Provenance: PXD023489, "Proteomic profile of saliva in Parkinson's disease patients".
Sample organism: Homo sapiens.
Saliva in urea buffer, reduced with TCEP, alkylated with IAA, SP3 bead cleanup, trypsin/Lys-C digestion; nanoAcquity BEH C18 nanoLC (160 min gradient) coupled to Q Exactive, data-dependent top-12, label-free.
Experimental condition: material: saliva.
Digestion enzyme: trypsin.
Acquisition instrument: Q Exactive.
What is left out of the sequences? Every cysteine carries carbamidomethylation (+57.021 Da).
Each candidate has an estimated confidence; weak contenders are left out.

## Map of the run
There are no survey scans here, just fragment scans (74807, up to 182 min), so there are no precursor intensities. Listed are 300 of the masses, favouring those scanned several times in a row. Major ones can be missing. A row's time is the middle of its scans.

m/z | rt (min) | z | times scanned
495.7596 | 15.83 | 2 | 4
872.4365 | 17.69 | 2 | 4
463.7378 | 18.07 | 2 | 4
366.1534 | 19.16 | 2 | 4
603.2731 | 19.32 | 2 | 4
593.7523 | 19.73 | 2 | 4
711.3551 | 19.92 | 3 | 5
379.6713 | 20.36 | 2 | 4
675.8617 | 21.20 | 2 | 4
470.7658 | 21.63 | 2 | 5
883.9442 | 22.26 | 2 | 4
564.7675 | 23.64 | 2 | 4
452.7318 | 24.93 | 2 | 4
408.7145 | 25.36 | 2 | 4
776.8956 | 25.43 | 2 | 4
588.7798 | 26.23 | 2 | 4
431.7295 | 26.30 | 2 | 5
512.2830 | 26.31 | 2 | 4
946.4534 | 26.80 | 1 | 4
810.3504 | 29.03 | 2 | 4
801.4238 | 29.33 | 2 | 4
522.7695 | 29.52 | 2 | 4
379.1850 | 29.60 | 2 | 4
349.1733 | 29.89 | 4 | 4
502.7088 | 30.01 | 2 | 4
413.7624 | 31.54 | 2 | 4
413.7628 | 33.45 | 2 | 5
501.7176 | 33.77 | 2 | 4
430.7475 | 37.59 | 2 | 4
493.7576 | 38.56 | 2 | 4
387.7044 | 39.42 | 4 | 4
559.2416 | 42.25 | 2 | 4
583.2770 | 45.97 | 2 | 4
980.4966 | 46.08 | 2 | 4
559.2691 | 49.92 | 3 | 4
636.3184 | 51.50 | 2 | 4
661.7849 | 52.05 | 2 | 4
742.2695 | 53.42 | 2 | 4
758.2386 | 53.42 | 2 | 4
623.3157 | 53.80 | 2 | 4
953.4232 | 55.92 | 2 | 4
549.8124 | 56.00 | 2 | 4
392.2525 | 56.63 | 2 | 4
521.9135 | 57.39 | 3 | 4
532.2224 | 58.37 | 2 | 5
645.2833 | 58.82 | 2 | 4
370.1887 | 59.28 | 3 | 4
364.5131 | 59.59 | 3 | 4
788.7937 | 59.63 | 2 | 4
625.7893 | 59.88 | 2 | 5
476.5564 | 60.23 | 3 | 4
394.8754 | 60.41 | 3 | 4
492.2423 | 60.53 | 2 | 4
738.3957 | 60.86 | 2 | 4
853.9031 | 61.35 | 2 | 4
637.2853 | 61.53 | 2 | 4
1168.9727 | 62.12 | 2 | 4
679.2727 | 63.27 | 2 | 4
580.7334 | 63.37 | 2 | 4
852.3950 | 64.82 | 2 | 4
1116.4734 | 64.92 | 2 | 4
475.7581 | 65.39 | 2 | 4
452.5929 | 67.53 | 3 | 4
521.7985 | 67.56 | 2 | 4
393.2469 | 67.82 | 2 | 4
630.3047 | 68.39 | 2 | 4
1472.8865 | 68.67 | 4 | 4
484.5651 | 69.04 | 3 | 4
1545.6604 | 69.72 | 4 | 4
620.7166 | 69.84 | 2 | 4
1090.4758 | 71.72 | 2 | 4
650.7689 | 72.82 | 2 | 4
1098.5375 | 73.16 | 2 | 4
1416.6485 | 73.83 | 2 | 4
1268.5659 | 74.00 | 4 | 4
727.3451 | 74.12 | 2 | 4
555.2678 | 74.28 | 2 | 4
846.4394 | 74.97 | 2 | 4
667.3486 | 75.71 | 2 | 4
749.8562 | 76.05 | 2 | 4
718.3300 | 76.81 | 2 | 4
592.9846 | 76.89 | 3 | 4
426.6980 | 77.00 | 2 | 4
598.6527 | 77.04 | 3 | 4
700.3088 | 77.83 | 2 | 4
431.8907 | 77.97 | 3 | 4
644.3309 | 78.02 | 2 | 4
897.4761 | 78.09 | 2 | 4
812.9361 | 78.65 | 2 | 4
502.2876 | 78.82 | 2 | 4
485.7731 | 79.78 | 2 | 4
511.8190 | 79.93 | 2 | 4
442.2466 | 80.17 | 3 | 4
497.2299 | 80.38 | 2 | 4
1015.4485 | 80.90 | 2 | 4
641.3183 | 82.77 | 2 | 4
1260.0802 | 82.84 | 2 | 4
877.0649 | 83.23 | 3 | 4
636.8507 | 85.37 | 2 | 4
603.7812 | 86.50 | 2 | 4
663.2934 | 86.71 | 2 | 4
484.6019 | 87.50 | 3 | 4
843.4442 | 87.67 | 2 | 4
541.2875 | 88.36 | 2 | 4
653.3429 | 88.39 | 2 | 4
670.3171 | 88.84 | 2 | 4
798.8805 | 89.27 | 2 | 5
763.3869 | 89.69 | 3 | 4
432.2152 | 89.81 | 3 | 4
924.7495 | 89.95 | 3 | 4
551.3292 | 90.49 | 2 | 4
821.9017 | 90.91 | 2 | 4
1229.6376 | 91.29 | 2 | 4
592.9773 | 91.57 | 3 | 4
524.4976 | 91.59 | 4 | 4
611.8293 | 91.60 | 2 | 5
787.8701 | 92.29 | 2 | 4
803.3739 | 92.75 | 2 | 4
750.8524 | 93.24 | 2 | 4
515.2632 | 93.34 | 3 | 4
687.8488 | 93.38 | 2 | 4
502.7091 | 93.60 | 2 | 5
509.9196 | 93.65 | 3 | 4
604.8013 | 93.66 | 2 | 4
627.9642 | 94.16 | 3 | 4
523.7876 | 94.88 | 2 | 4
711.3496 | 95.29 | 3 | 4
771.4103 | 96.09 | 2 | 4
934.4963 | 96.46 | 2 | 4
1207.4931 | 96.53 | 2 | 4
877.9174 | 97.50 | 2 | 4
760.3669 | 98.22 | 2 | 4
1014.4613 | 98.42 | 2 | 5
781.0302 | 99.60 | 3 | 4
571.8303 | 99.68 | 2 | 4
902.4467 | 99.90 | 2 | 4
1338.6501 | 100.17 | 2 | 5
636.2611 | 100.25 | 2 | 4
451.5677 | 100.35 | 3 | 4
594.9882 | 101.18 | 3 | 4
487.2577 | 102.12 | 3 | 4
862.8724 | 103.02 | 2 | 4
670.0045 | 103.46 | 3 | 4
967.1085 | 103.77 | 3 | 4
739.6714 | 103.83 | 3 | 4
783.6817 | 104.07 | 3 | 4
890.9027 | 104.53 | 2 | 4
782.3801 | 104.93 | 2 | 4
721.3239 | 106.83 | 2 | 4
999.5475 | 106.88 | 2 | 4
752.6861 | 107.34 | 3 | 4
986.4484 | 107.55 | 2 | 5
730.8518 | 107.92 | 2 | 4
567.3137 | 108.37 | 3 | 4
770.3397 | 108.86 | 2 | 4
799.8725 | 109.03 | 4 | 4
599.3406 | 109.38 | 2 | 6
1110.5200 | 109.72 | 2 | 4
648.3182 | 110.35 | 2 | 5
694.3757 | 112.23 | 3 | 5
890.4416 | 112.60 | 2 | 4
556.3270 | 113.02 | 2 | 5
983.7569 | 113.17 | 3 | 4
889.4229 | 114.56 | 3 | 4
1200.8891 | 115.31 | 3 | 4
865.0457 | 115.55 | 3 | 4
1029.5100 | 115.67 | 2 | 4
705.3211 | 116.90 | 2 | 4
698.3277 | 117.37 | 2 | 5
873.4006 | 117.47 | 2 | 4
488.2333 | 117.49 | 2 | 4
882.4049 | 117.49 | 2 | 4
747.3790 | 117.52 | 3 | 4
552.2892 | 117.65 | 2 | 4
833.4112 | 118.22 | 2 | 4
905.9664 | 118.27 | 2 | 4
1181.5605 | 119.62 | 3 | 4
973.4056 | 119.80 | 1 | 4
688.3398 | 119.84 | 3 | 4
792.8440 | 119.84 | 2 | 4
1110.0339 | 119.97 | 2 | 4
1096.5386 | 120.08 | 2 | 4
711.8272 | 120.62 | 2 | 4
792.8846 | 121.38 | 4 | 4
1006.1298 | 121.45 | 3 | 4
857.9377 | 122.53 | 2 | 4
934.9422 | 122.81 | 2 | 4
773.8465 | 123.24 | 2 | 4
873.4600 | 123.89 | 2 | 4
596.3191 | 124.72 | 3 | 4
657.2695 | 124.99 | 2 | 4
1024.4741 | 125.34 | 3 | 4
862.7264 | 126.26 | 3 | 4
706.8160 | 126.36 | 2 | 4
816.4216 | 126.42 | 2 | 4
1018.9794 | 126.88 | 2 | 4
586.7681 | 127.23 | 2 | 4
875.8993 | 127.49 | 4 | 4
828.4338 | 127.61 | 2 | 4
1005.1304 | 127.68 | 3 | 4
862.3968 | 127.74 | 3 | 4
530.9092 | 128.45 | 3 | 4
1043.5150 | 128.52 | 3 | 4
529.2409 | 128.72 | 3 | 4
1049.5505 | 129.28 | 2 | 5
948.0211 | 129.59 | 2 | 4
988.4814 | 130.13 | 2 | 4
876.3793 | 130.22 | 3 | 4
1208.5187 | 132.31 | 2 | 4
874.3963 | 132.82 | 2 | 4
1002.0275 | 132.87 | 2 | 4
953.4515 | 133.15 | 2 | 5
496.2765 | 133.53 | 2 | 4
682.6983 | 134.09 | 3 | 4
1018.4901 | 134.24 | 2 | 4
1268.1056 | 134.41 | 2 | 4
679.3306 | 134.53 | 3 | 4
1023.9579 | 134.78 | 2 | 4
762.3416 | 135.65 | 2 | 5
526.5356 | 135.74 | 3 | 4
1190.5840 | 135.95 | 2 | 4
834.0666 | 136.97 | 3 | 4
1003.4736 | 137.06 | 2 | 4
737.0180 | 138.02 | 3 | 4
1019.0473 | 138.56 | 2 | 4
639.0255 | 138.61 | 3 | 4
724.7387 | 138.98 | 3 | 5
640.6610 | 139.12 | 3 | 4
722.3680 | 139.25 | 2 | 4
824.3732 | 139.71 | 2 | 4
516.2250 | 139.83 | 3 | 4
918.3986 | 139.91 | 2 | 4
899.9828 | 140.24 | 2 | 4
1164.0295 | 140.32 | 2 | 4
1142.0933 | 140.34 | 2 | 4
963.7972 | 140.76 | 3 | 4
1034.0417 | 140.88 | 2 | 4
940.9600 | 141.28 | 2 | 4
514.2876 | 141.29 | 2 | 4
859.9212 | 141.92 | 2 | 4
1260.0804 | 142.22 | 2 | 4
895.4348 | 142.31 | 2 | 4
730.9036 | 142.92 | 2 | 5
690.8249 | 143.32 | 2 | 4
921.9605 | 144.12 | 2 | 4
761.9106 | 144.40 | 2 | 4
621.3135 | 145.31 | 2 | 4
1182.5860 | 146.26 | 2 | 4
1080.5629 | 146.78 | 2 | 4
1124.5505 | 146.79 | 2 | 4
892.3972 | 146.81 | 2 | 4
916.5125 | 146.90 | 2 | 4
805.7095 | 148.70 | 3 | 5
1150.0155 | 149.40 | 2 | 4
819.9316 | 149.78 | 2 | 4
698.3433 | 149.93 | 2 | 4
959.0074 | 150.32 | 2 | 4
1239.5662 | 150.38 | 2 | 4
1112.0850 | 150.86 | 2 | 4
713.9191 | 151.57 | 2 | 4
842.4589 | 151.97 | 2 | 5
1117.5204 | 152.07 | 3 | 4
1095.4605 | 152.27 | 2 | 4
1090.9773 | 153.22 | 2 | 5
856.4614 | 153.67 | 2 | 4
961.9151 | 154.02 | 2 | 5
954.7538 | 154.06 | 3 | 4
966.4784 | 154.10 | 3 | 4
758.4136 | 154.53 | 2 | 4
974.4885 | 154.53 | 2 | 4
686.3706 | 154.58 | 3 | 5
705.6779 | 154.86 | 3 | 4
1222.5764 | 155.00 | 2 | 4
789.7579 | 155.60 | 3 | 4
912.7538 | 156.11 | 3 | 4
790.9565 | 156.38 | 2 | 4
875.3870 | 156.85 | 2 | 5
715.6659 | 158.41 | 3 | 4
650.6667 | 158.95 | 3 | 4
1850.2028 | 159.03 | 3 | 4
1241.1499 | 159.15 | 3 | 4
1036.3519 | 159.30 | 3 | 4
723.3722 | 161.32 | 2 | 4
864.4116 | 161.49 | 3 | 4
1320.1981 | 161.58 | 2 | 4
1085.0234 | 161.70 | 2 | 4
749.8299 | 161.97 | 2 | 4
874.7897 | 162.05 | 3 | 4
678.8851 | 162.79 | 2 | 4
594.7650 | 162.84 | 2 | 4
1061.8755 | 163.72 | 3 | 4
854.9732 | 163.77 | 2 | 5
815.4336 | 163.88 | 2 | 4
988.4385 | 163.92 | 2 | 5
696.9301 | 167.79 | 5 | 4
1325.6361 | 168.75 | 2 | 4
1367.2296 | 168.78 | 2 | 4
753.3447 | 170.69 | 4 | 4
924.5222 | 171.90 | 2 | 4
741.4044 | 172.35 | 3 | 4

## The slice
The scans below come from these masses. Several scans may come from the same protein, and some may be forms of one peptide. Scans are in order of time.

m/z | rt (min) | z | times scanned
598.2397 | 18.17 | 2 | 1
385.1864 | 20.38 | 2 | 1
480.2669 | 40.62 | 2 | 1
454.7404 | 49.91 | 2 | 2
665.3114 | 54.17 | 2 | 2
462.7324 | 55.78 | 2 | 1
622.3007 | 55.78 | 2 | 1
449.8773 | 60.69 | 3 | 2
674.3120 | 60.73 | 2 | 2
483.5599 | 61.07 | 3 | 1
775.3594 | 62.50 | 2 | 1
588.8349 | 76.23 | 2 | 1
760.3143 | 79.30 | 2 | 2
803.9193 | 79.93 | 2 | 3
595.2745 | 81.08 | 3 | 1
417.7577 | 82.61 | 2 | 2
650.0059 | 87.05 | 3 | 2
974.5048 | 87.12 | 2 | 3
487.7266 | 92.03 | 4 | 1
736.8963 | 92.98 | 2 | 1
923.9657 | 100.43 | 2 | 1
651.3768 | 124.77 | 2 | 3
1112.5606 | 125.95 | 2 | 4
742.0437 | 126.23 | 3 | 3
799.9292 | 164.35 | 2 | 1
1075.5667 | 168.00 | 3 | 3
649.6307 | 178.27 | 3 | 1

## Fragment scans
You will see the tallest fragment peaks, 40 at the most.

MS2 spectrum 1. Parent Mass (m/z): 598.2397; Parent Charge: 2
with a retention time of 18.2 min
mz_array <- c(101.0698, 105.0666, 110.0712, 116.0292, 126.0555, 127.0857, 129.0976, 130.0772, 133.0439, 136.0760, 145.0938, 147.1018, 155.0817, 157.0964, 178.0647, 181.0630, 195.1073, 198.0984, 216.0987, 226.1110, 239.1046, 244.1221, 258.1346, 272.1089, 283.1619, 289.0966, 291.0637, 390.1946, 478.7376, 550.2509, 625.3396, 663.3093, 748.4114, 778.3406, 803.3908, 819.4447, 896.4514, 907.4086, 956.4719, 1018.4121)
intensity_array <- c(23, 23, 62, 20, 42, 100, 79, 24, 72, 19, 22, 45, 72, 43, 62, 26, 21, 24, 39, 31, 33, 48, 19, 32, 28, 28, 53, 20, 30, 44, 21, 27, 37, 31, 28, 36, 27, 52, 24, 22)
Interpreted peaks: y3 390.1946, y5 663.3093, y6 778.3406, b2 289.0966, y8-NH3 1018.4121, a1 133.0439, imm Q 101.0698
Peptide: CQEDLCNEK
Estimated confidence: favoured, 70%

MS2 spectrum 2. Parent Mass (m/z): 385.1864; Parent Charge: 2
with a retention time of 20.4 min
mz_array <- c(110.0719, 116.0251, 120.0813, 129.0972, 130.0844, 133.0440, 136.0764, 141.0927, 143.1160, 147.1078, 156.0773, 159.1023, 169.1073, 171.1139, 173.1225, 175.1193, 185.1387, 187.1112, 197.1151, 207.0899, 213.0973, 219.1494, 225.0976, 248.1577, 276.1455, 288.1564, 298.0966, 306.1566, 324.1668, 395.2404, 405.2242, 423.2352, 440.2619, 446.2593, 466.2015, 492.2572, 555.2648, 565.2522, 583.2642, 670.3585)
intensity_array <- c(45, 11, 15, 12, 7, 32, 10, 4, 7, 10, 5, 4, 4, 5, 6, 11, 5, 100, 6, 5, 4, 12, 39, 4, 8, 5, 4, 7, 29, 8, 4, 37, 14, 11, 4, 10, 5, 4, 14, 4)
Interpreted peaks: y2 187.1112, b2 225.0976, b3 324.1668, b4 423.2352, b5 583.2642, b2-H2O 207.0899, b3-H2O 306.1566, b4-H2O 405.2242, b5-H2O 565.2522, a4 395.2404, imm H 110.0719, imm C(cam) 133.0440
Peptide: HSVVCPA
Estimated confidence: probable, 90%

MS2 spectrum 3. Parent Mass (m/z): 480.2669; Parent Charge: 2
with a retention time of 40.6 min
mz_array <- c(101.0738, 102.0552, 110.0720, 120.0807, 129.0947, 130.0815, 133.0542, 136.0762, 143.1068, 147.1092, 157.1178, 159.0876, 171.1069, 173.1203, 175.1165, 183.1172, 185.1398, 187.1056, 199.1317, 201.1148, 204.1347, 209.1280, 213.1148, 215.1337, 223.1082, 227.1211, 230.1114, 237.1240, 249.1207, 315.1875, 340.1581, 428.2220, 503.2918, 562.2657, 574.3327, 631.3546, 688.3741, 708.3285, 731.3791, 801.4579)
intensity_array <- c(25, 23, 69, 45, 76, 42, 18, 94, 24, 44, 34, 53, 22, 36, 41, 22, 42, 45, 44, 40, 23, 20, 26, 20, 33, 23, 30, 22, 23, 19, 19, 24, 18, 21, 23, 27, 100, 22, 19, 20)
Interpreted peaks: y1 175.1165, y5 503.2918, y6 574.3327, y7 631.3546, y8 688.3741, y9 801.4579
Peptide: SALGGASLGAR
Estimated confidence: secure, 99%

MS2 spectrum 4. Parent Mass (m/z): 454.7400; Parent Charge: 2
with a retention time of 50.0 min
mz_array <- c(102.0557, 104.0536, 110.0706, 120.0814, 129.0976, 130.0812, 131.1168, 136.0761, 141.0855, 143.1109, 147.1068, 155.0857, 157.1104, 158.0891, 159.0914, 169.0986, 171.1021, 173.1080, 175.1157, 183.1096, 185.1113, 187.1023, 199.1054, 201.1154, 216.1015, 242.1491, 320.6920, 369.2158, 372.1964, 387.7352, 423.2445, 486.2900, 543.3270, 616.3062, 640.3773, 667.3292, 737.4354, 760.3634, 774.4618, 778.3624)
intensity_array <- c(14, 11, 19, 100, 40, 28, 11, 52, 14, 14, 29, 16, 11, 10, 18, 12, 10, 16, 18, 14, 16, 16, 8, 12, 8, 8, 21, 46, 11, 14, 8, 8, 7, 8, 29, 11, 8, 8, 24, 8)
Interpreted peaks: none
Peptide: no peptide assigned

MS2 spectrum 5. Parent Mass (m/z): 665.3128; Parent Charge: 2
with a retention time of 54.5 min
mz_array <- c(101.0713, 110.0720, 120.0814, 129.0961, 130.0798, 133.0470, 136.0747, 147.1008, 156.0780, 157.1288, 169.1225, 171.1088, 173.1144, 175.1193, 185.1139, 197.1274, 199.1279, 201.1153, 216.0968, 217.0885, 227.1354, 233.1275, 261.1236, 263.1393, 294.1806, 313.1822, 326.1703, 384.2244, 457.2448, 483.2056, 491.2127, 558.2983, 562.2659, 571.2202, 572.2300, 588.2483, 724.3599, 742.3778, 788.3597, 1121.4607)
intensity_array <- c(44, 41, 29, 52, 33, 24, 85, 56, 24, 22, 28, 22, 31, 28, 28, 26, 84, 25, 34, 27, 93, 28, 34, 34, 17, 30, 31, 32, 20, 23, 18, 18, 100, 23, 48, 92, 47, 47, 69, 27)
Interpreted peaks: y5 588.2483, b2 261.1236, b4 457.2448, b5 558.2983, b7 742.3778, y2-H2O 216.0968, y5-NH3 571.2202, a2 233.1275, int(PPV) 294.1806, int(PPCQ) 483.2056, imm Q 101.0713, imm Y 136.0747
Peptide: YPPVTPSPPCQS
Estimated confidence: favoured, 75%

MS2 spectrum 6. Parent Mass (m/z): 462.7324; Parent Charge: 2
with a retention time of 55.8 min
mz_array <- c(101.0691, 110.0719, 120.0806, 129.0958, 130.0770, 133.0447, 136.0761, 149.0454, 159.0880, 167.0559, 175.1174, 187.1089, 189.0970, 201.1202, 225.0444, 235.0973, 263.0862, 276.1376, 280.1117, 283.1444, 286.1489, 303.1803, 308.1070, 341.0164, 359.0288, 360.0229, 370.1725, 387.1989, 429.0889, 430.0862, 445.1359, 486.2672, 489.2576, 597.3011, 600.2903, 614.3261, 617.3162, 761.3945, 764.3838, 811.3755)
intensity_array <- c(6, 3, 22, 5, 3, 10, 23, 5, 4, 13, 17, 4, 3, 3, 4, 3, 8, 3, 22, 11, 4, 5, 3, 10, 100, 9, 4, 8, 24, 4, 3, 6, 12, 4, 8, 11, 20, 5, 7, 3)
Interpreted peaks: y1 175.1174, y3 387.1989, y4 486.2672, y5 614.3261, y6 761.3945, y3-NH3 370.1725, y5-NH3 597.3011, a2 283.1444, imm F 120.0806, imm Y 136.0761
Peptide: YFQVPDR
Estimated confidence: secure, 99%

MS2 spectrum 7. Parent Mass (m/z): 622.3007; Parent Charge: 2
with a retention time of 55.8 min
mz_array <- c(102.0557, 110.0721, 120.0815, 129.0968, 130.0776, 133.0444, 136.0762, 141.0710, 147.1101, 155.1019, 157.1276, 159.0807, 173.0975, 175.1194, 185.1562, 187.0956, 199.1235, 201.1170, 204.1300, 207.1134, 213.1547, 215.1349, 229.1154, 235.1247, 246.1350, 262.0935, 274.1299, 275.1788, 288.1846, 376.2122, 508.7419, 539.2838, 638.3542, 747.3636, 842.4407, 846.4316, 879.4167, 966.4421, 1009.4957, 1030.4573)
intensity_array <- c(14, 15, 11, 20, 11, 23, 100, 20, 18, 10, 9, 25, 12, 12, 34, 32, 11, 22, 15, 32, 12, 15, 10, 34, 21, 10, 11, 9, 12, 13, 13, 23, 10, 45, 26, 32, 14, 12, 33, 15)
Interpreted peaks: y1 175.1194, y6 747.3636, y7 846.4316, y8 1009.4957, a2 207.1134, imm E 102.0557, imm Y 136.0762
Peptide: AYYVSNEELR
Estimated confidence: probable, 85%

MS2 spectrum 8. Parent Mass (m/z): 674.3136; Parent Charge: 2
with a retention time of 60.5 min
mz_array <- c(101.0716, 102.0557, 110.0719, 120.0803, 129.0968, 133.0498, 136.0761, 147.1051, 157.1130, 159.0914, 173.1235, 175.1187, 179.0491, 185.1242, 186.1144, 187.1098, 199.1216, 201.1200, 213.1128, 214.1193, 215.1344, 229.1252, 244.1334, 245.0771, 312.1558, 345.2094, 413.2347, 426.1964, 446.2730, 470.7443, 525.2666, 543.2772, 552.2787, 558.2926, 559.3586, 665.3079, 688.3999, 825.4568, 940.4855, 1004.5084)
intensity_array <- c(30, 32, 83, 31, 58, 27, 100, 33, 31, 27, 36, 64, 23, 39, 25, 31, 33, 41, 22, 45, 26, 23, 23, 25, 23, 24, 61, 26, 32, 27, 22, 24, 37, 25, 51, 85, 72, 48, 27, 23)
Interpreted peaks: y1 175.1187, y4 446.2730, y5 559.3586, y6 688.3999, y7 825.4568, y7^2 413.2347, y8 940.4855, y8^2 470.7443, y9^2 552.2787, b2 245.0771, y9-H2O^2 543.2772, a1 102.0557, precursor-H2O^2 665.3079, imm H 110.0719, imm Y 136.0761
Peptide: EDYDHEITGLR
Estimated confidence: secure, 99%

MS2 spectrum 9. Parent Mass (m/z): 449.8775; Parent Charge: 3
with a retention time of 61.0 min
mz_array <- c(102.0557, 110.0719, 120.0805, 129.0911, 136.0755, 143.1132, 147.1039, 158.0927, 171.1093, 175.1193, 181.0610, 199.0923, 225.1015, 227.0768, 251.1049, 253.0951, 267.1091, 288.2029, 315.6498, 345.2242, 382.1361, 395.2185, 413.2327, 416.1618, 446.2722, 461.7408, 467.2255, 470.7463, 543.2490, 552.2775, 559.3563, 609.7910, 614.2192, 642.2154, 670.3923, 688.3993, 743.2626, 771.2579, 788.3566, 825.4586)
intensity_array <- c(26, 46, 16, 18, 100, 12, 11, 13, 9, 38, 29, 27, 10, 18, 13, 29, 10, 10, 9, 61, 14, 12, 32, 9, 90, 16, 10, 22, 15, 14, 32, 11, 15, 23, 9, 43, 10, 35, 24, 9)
Same neutral mass as scan 8, in a different charge state and at about the same time. The peaks in common include scan 8's y1, y4, y5, y6, y7, y7^2, y8^2 and y9^2.
Interpreted peaks: y1 175.1193, y2 288.2029, y3 345.2242, y4 446.2722, y5 559.3563, y6 688.3993, y7 825.4586, y7^2 413.2327, y8^2 470.7463, y9^2 552.2775, y10^2 609.7910, y1-NH3 158.0927, y6-H2O 670.3923, y8-H2O^2 461.7408, b5-H2O 642.2154, b6-H2O 771.2579, a1 102.0557, int(DH) 253.0951, int(HE) 267.1091, int(DHE) 382.1361, imm H 110.0719, imm Y 136.0755
Peptide: EDYDHEITGLR
Estimated confidence: secure, 99%

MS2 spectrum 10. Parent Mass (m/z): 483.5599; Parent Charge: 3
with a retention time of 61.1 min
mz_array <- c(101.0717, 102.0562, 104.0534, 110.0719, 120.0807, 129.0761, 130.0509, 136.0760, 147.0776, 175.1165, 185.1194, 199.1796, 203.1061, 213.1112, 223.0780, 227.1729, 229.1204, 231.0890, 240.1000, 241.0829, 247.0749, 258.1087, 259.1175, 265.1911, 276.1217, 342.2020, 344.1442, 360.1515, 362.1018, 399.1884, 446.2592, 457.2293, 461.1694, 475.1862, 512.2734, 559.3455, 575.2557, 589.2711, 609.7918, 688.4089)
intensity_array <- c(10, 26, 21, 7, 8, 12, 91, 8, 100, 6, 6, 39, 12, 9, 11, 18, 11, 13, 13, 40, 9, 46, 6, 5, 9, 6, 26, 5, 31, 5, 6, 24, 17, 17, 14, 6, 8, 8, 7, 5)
Relative to scan 8, the neutral mass is about 101.05 Da heavier. The peaks in common include scan 8's y1, y5 and y6.
Interpreted peaks: y1 175.1165, y5 559.3455, y6 688.4089, y10^2 609.7918, a2 203.1061, imm E 102.0562, imm H 110.0719, imm Y 136.0760
Peptide: TEDYDHEITGLR
Estimated confidence: uncertain, 60%

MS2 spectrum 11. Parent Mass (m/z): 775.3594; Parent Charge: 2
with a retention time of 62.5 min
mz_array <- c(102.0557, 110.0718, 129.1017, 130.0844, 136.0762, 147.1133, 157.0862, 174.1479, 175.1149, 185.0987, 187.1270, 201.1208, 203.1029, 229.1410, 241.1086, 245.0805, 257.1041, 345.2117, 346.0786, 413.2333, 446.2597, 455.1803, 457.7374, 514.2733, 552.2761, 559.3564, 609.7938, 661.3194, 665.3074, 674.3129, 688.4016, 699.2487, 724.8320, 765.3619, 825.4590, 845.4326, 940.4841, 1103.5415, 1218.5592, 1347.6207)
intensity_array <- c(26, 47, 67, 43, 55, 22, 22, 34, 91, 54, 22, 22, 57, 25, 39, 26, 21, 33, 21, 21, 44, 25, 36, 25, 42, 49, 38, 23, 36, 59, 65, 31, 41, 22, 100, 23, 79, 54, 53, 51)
Compared with scan 8, the neutral mass is about 202.09 Da heavier. Recurring here: scan 8's y5, y6, y7, y7^2, y8 and y9^2.
Interpreted peaks: y5 559.3564, y6 688.4016, y7 825.4590, y7^2 413.2333, y8 940.4841, y9 1103.5415, y9^2 552.2761, y10^2 609.7938, y11 1347.6207, y11^2 674.3129, y12^2 724.8320, b2 203.1029, y11-H2O^2 665.3074, imm E 102.0557, imm H 110.0718, imm Y 136.0762
Peptide: TTEDYDHEITGLR
Estimated confidence: secure, 99%

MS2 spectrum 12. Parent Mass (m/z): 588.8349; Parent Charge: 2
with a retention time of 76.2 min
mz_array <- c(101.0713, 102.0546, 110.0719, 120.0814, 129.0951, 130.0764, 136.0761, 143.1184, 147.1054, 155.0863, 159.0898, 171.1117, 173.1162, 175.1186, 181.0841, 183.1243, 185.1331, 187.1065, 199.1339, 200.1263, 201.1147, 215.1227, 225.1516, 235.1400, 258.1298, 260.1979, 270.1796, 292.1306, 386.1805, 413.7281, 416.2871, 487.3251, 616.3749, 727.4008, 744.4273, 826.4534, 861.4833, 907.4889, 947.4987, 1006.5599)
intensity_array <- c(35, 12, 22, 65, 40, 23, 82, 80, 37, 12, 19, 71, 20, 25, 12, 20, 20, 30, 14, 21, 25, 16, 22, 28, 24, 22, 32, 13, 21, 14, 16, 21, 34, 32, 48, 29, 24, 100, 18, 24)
Interpreted peaks: y2 260.1979, y4 416.2871, y5 487.3251, y6 616.3749, y7 744.4273, y8 907.4889, y9 1006.5599, b2 171.1117, b3 270.1796, y7-NH3 727.4008, a2 143.1184, int(YQ) 292.1306, imm Q 101.0713, imm E 102.0546, imm Y 136.0761
Peptide: GLVYQEAGVLK
Estimated confidence: secure, 99%

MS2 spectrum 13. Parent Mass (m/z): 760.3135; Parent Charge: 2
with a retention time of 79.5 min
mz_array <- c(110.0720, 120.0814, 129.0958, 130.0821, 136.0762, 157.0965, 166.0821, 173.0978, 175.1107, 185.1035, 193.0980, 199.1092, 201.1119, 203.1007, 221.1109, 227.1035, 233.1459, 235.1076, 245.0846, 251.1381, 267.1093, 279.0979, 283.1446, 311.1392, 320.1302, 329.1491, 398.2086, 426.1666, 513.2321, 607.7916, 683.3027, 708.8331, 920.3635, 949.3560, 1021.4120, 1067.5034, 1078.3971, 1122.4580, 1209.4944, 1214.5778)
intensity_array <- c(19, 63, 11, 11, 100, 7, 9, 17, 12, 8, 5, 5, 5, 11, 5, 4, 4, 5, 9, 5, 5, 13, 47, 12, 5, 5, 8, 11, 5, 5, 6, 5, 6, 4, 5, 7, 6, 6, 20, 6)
Interpreted peaks: y3 398.2086, y4 513.2321, y7 920.3635, y8 1021.4120, y9 1122.4580, y10 1209.4944, b2 311.1392, a2 283.1446, int(TT) 203.1007, int(FS) 235.1076, int(HE) 267.1093, int(DY) 279.0979, imm H 110.0720, imm F 120.0814, imm Y 136.0762
Peptide: YFSTTEDYDHEI
Estimated confidence: secure, 99%

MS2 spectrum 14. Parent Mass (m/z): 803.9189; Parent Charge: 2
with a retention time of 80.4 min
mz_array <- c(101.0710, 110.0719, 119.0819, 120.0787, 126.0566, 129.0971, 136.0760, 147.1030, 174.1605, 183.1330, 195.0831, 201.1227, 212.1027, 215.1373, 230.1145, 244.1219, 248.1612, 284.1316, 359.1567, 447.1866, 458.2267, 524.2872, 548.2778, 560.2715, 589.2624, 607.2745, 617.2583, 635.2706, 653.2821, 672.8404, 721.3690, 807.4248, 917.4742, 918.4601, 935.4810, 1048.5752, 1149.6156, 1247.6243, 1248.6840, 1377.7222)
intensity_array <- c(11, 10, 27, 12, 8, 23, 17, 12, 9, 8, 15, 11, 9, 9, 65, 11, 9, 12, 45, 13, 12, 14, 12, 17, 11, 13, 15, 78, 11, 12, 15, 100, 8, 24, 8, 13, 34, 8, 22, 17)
Interpreted peaks: y2 248.1612, y7 807.4248, y8 935.4810, y9 1048.5752, y10 1149.6156, y11 1248.6840, y12 1377.7222, b2 230.1145, b3 359.1567, b4 458.2267, y8-H2O 917.4742, y8-NH3 918.4601, b2-H2O 212.1027, int(VT) 201.1227, int(TL) 215.1373, int(PGEY) 447.1866, int(PGEYI) 560.2715, imm Q 101.0710, imm Y 136.0760
Peptide: TQEVTLQPGEYITK
Estimated confidence: secure, 99%

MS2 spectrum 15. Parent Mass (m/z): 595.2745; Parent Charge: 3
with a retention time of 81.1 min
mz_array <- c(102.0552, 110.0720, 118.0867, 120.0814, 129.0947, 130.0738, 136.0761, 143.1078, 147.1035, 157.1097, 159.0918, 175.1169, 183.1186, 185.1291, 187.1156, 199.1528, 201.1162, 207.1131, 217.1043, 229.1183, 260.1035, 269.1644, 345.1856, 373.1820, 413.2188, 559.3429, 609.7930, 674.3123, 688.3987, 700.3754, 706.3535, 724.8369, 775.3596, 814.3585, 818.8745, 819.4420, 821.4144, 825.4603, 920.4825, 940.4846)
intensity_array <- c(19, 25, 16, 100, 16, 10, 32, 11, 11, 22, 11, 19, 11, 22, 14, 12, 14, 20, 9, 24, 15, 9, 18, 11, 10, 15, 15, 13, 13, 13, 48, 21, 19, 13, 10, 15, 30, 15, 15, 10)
Against scan 11, this peptide measures about 234.10 Da heavier. The peaks in common include scan 11's y6, y7, y8, y10^2, y11^2 and y12^2.
Interpreted peaks: y1 175.1169, y6 688.3987, y7 825.4603, y8 940.4846, y10^2 609.7930, y11^2 674.3123, y12^2 724.8369, y13^2 775.3596, y14^2 818.8745, y1-H2O 157.1097, a2 207.1131, imm E 102.0552, imm H 110.0720, imm F 120.0814, imm Y 136.0761
Peptide: FSTTEDYDHEITGLR
Estimated confidence: secure, 99%

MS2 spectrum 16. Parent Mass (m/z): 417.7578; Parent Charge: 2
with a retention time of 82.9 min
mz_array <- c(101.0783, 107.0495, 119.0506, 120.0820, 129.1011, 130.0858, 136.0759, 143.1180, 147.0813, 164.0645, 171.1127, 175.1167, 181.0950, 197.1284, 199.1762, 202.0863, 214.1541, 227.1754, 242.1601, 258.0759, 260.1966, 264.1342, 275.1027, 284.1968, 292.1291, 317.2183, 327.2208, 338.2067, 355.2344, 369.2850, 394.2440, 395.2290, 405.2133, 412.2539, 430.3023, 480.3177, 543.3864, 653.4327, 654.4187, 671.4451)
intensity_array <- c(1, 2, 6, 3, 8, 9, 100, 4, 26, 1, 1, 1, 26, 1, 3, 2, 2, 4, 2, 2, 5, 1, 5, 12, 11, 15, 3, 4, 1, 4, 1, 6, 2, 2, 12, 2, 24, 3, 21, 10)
Interpreted peaks: y2 260.1966, y3 317.2183, y4 430.3023, y5 543.3864, y6 671.4451, b2 292.1291, b3 405.2133, y1-H2O 129.1011, y1-NH3 130.0858, y6-NH3 654.4187, b2-NH3 275.1027, a2 264.1342, int(LG-CO) 143.1180, int(LG) 171.1127, int(LL) 227.1754, int(LLG) 284.1968, int(QLL) 355.2344, int(QLLG) 412.2539, imm Y 136.0759
Peptide: YQLLGIK
Estimated confidence: secure, 99%

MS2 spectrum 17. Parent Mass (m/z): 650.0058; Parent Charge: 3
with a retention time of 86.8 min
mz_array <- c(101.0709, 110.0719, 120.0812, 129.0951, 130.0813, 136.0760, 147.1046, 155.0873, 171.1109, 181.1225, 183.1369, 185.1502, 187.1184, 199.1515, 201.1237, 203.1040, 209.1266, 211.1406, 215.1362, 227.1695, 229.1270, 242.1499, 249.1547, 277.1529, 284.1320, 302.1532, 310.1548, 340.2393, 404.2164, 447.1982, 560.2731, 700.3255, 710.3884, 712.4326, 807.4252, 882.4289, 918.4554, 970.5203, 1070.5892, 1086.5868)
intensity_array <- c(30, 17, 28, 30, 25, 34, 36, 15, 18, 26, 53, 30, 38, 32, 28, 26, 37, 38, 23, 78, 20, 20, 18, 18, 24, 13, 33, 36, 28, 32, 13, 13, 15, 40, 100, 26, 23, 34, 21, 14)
Interpreted peaks: y3^2 181.1225, y7 807.4252, y7^2 404.2164, b2 171.1109, b7 700.3255, y8-NH3 918.4554, b9-H2O 882.4289, int(PGEYI) 560.2731, imm Q 101.0709, imm Y 136.0760
Peptide: LGGNTQEVTLQPGEYITK
Estimated confidence: uncertain, 60%

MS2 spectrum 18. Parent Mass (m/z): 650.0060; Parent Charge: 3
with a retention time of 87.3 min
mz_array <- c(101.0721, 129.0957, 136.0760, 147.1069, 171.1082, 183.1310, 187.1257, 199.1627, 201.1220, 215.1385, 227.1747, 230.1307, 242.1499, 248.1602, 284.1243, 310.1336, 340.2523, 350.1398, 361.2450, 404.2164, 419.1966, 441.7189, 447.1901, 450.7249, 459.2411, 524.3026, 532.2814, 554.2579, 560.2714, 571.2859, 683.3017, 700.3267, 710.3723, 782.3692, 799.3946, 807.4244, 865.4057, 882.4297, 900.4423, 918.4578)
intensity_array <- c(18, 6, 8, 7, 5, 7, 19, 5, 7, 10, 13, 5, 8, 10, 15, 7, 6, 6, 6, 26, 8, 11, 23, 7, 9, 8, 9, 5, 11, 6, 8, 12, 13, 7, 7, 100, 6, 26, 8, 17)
Compared with scan 14, the neutral mass is about 341.17 Da heavier. The peaks in common include scan 14's y2 and y7. Moved by the same mass: that scan's b2 to 571.2859 (b6 here), b3 to 700.3267 (b7 here), b4 to 799.3946 (b8 here).
Interpreted peaks: y2 248.1602, y3 361.2450, y4 524.3026, y6 710.3723, y7 807.4244, y7^2 404.2164, b6 571.2859, b7 700.3267, b8 799.3946, b9 900.4423, y8-NH3 918.4578, y8-H2O^2 459.2411, b6-NH3 554.2579, b7-NH3 683.3017, b8-NH3 782.3692, b9-H2O 882.4297, int(VT) 201.1220, int(TL) 215.1385, int(LQ) 242.1499, int(PGE) 284.1243, int(PGEY) 447.1901, int(PGEYI) 560.2714, imm Q 101.0721, imm Y 136.0760
Peptide: LGGNTQEVTLQPGEYITK
Estimated confidence: secure, 99%

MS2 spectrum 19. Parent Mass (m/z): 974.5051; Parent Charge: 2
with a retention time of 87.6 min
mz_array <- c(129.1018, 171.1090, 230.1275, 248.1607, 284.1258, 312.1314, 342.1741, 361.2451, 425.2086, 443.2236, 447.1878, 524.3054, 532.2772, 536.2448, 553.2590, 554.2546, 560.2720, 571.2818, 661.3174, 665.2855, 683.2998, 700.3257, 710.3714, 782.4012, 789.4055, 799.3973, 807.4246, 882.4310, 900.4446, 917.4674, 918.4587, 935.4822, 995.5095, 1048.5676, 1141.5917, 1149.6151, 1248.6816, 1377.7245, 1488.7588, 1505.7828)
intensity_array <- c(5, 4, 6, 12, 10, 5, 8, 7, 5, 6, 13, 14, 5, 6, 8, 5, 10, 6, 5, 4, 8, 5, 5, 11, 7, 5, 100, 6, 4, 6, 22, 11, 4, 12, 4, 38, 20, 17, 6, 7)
Same neutral mass as scan 18, in a different charge state and at about the same time. Recurring here: scan 18's b7, b8, b9, y2, y3, y4, y6 and y7.
Interpreted peaks: y2 248.1607, y3 361.2451, y4 524.3054, y6 710.3714, y7 807.4246, y8 935.4822, y9 1048.5676, y10 1149.6151, y11 1248.6816, y12 1377.7245, y13 1505.7828, b4 342.1741, b5 443.2236, b6 571.2818, b7 700.3257, b8 799.3973, b9 900.4446, b11 1141.5917, y1-H2O 129.1018, y8-H2O 917.4674, y8-NH3 918.4587, y13-NH3 1488.7588, b6-NH3 554.2546, b7-NH3 683.2998, b9-H2O 882.4310, b10-H2O 995.5095, int(PGE) 284.1258, int(PGEY) 447.1878, int(PGEYI) 560.2720, int(PGEYIT) 661.3174
Peptide: LGGNTQEVTLQPGEYITK
Estimated confidence: secure, 99%

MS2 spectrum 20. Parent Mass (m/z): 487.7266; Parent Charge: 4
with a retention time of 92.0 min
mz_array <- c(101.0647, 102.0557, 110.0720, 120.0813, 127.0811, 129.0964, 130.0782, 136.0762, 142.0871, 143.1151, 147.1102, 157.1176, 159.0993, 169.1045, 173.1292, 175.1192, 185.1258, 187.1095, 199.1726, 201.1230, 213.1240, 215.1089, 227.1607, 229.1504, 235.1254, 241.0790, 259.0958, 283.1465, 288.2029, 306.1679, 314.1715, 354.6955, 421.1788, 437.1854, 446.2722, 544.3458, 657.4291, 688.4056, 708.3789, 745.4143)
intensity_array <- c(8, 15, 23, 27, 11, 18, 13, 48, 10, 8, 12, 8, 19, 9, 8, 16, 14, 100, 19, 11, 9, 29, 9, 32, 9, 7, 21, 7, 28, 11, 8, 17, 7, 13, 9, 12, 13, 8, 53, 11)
Interpreted peaks: y1 175.1192, y2 288.2029, y4 446.2722, y6 688.4056, y8^3 314.1715, a2 283.1465, imm E 102.0557, imm H 110.0720, imm F 120.0813, imm Y 136.0762
Peptide: YFSTTEDYDHEITGLR with an M+1 precursor
Estimated confidence: uncertain, 60%

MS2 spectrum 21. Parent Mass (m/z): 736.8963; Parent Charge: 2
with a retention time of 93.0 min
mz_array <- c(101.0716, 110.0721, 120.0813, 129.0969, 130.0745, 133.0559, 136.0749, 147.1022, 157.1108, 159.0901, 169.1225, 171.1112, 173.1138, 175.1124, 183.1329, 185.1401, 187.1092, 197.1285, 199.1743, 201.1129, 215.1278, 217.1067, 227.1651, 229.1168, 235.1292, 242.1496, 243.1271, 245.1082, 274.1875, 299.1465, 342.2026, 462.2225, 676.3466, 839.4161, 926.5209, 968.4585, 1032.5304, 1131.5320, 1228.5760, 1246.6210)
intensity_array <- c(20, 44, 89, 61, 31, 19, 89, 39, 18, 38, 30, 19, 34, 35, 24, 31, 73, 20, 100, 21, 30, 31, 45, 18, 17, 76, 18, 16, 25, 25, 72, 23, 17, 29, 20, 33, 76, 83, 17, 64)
Interpreted peaks: y9 1032.5304, y11 1246.6210, b3 342.2026
Peptide: ILDVGTENEELLK
Estimated confidence: uncertain, 55%

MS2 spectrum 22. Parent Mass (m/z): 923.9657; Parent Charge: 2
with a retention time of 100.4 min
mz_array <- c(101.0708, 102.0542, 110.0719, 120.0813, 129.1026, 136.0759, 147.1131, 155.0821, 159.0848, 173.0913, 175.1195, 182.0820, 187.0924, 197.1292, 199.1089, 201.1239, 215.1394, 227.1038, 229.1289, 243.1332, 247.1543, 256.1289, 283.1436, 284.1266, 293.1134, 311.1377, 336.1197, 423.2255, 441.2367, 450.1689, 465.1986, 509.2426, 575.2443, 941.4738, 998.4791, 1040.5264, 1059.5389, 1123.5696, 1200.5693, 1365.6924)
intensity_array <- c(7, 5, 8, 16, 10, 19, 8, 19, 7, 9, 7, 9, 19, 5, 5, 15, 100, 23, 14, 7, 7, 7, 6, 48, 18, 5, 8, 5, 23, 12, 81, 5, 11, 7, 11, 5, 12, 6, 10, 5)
Interpreted peaks: y1 182.0820, y4 465.1986, b10 941.4738, b11 1040.5264, y2-H2O 293.1134, y5-H2O 575.2443, b12-H2O 1123.5696, b14-NH3 1365.6924, int(PGE) 284.1266, imm Q 101.0708, imm E 102.0542, imm Y 136.0759
Peptide: LGALGGNTQEVTLQPGEY
Estimated confidence: uncertain, 60%

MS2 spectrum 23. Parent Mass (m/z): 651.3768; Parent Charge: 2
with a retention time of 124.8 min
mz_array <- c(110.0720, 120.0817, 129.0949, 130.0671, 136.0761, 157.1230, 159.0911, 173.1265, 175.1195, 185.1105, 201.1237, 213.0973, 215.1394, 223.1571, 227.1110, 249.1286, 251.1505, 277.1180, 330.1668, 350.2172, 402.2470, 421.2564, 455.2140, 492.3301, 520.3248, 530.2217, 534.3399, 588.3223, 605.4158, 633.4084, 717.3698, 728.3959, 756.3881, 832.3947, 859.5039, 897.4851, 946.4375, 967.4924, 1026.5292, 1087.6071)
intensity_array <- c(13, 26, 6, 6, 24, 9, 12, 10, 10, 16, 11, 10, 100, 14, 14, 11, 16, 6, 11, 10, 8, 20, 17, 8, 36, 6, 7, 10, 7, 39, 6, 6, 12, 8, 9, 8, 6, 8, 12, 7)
Interpreted peaks: y2 215.1394, y3 330.1668, b2 251.1505, b3 350.2172, b4 421.2564, b5 520.3248, b6 633.4084, b8 859.5039, b10 1087.6071, a2 223.1571, a5 492.3301, a6 605.4158, int(PEID) 455.2140, imm H 110.0720
Peptide: HIVAVLPEIDPV
Estimated confidence: secure, 99%

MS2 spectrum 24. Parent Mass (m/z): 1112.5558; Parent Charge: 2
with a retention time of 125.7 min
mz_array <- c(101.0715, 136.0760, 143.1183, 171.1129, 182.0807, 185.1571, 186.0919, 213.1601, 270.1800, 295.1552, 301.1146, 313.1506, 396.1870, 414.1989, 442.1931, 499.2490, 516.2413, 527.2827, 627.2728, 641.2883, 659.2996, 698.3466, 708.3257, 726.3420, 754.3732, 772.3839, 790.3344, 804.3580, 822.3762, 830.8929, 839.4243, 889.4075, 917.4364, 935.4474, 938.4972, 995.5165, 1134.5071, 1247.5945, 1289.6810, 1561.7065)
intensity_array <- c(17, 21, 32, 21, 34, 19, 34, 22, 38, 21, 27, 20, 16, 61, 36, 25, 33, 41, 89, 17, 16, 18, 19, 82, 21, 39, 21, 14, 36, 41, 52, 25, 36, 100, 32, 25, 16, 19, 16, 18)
Interpreted peaks: y1 182.0807, y12 1289.6810, b4 414.1989, b5 527.2827, b8 772.3839, b9 935.4474, b12 1247.5945, b15 1561.7065, b4-H2O 396.1870, b8-H2O 754.3732, b9-H2O 917.4364, int(LVG) 270.1800, int(DGQ) 301.1146, int(PSQ) 313.1506, int(PSQE) 442.1931, int(PSQEGQ) 627.2728, imm Q 101.0715, imm Y 136.0760
Peptide: LDGQISSAYPSQEGQVLVGIY
Estimated confidence: probable, 90%

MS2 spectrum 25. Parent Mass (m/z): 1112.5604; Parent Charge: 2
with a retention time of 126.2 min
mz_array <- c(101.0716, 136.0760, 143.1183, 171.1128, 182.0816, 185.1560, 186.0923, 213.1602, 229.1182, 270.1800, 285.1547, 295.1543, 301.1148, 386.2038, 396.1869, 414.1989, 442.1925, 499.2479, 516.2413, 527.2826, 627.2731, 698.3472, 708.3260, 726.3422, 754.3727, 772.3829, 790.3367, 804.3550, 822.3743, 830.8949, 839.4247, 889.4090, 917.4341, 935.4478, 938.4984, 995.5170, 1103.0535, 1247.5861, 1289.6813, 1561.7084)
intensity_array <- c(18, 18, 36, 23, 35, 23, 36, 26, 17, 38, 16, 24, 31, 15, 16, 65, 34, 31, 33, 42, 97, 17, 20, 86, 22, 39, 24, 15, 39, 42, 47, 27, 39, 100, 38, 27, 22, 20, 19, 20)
Same precursor as scan 24. The peaks in common include scan 24's b4, b5, b8, b9, b12, b15, y1 and y12.
Interpreted peaks: y1 182.0816, y12 1289.6813, b2 229.1182, b4 414.1989, b5 527.2826, b8 772.3829, b9 935.4478, b12 1247.5861, b15 1561.7084, b4-H2O 396.1869, b8-H2O 754.3727, b9-H2O 917.4341, a4 386.2038, int(LVG) 270.1800, int(GQV) 285.1547, int(DGQ) 301.1148, int(PSQE) 442.1925, int(PSQEGQ) 627.2731, imm Q 101.0716, imm Y 136.0760
Peptide: LDGQISSAYPSQEGQVLVGIY
Estimated confidence: probable, 90%

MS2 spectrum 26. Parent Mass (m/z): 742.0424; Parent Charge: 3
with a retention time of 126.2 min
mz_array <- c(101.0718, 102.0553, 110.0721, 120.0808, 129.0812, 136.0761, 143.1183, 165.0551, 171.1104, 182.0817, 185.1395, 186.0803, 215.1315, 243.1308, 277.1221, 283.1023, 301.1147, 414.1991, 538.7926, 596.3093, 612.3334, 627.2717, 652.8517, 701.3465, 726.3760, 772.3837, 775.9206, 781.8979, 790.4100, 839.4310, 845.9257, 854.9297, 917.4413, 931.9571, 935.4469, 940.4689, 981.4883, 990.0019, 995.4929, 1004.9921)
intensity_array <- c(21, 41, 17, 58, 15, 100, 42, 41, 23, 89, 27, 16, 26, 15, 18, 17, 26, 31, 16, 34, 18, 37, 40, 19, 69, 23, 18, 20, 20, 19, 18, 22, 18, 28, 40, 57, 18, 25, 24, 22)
Same neutral mass as scan 25, at another charge and at about the same time. The peaks in common include scan 25's b4, b8, b9 and y1.
Interpreted peaks: y1 182.0817, b4 414.1991, b7 701.3465, b8 772.3837, b9 935.4469, b6-H2O 596.3093, b9-H2O 917.4413, int(DGQ) 301.1147, int(PSQEGQ) 627.2717, imm Q 101.0718, imm E 102.0553, imm Y 136.0761
Peptide: LDGQISSAYPSQEGQVLVGIY
Estimated confidence: probable, 90%

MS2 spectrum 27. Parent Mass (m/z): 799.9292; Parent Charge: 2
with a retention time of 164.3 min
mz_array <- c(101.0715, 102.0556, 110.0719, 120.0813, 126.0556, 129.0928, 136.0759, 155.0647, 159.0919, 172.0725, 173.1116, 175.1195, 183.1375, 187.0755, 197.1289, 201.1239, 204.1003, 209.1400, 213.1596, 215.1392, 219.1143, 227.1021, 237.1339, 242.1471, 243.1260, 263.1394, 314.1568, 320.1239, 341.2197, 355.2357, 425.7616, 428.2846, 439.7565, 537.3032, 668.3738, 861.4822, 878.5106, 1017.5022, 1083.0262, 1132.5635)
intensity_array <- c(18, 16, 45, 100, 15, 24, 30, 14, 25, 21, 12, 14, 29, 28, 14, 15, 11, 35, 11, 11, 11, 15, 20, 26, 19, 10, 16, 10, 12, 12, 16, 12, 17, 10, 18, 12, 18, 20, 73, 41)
Interpreted peaks: y2 204.1003, b2 242.1471, b3 355.2357, b6 668.3738, b8 878.5106, b5-NH3 537.3032, b8-NH3 861.4822, a1 101.0715, imm E 102.0556, imm F 120.0813
Peptide: QLLQANPILEAFGNA
Estimated confidence: favoured, 75%

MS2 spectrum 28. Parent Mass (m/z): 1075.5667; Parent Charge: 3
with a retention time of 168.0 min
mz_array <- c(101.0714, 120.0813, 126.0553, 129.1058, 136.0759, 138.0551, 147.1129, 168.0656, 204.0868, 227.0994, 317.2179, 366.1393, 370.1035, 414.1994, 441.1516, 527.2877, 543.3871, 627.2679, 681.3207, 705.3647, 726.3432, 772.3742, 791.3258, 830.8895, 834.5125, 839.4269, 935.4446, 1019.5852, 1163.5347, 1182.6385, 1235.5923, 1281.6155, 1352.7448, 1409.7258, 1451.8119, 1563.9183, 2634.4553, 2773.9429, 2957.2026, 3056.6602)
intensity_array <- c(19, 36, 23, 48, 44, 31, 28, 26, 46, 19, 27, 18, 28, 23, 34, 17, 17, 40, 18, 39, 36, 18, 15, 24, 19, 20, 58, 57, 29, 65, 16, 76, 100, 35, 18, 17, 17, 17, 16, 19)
Compared with scan 25, this peptide measures about 1000.57 Da heavier. Shared peaks include scan 25's b4, b5, b8 and b9. Moved by the same mass: that scan's y1 to 1182.6385 (y10 here).
Interpreted peaks: y1 147.1129, y3 317.2179, y5 543.3871, y7 834.5125, y9 1019.5852, y10 1182.6385, y12 1352.7448, y13 1451.8119, b4 414.1994, b5 527.2877, b8 772.3742, b9 935.4446, int(PSQEGQ) 627.2679, imm Q 101.0714, imm Y 136.0759
Peptide: LDGQISSAYPSQEGQVLVGIYGQYQLLGIK
Estimated confidence: probable, 90%

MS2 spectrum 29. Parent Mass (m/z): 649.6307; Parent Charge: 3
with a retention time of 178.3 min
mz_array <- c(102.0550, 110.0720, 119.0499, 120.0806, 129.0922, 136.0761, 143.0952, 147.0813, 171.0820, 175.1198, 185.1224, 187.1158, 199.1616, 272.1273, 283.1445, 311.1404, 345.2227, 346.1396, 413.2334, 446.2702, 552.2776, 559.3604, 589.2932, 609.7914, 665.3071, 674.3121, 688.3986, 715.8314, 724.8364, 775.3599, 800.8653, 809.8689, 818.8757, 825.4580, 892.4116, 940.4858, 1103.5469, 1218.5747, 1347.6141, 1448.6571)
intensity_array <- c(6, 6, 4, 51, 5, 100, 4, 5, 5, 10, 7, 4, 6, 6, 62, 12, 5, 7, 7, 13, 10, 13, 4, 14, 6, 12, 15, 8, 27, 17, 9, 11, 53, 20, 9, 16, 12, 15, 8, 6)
Against scan 15, the neutral mass is about 163.07 Da heavier. Recurring here: scan 15's y6, y7, y8, y10^2, y11^2, y12^2, y13^2 and y14^2.
Interpreted peaks: y1 175.1198, y3 345.2227, y4 446.2702, y5 559.3604, y6 688.3986, y7 825.4580, y7^2 413.2334, y8 940.4858, y9 1103.5469, y9^2 552.2776, y10 1218.5747, y10^2 609.7914, y11 1347.6141, y11^2 674.3121, y12 1448.6571, y12^2 724.8364, y13^2 775.3599, y14^2 818.8757, y15^2 892.4116, b2 311.1404, y11-H2O^2 665.3071, y12-H2O^2 715.8314, y14-H2O^2 809.8689, a2 283.1445, imm E 102.0550, imm H 110.0720, imm F 120.0806, imm Y 136.0761
Peptide: YFSTTEDYDHEITGLR
Estimated confidence: secure, 99%

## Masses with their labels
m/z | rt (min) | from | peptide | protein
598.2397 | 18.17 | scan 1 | CQEDLCNEK (uncertain) | LY6D, if the peptide is right
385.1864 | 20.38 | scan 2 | HSVVCPA | LY6D
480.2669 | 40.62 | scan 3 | SALGGASLGAR | NAGK
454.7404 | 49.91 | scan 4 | unassigned | -
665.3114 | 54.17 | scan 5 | YPPVTPSPPCQS (uncertain) | SPRR2A, if the peptide is right
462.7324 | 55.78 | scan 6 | YFQVPDR | NAGK
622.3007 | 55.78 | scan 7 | AYYVSNEELR | EEF1G
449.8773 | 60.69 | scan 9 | EDYDHEITGLR | ZG16B
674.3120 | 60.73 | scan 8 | EDYDHEITGLR | ZG16B
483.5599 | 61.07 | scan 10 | TEDYDHEITGLR (uncertain) | ZG16B, if the peptide is right
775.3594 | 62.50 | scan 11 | TTEDYDHEITGLR | ZG16B
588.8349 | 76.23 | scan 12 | GLVYQEAGVLK | BPI
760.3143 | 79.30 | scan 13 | YFSTTEDYDHEI | ZG16B
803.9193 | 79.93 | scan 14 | TQEVTLQPGEYITK | ZG16B
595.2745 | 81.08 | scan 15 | FSTTEDYDHEITGLR | ZG16B
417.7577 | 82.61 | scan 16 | YQLLGIK | ZG16B
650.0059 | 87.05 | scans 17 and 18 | LGGNTQEVTLQPGEYITK | ZG16B
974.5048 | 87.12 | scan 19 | LGGNTQEVTLQPGEYITK | ZG16B
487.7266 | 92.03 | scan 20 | YFSTTEDYDHEITGLR with an M+1 precursor (uncertain) | ZG16B, if the peptide is right
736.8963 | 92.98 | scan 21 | ILDVGTENEELLK (uncertain) | ME1, if the peptide is right
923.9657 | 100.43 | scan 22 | LGALGGNTQEVTLQPGEY (uncertain) | ZG16B, if the peptide is right
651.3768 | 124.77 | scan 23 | HIVAVLPEIDPV | NAGK
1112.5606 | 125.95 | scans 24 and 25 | LDGQISSAYPSQEGQVLVGIY | ZG16B
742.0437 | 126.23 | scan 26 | LDGQISSAYPSQEGQVLVGIY | ZG16B
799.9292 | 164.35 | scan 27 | QLLQANPILEAFGNA (uncertain) | MYH9 (or a close relative), if the peptide is right
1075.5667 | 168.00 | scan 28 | LDGQISSAYPSQEGQVLVGIYGQYQLLGIK | ZG16B
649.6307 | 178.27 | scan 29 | YFSTTEDYDHEITGLR | ZG16B

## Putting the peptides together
- Scans 3, 6 and 23: 3 peptides of N-acetyl-D-glucosamine kinase (NAGK, Q9UJ70). These scans cover residues 191-197, 245-256 and 311-321 of its 344 residues.
- Scans 8, 9, 11, 13, 14, 15, 16, 18, 19, 24, 25, 26, 28 and 29: 10 peptides of Pancreatic adenocarcinoma up-regulated factor (ZG16B, Q96DA0). These scans cover residues 27-42, 68-85 and 112-141 of its 172 residues. Scans 10, 17, 20 and 22 may belong here too.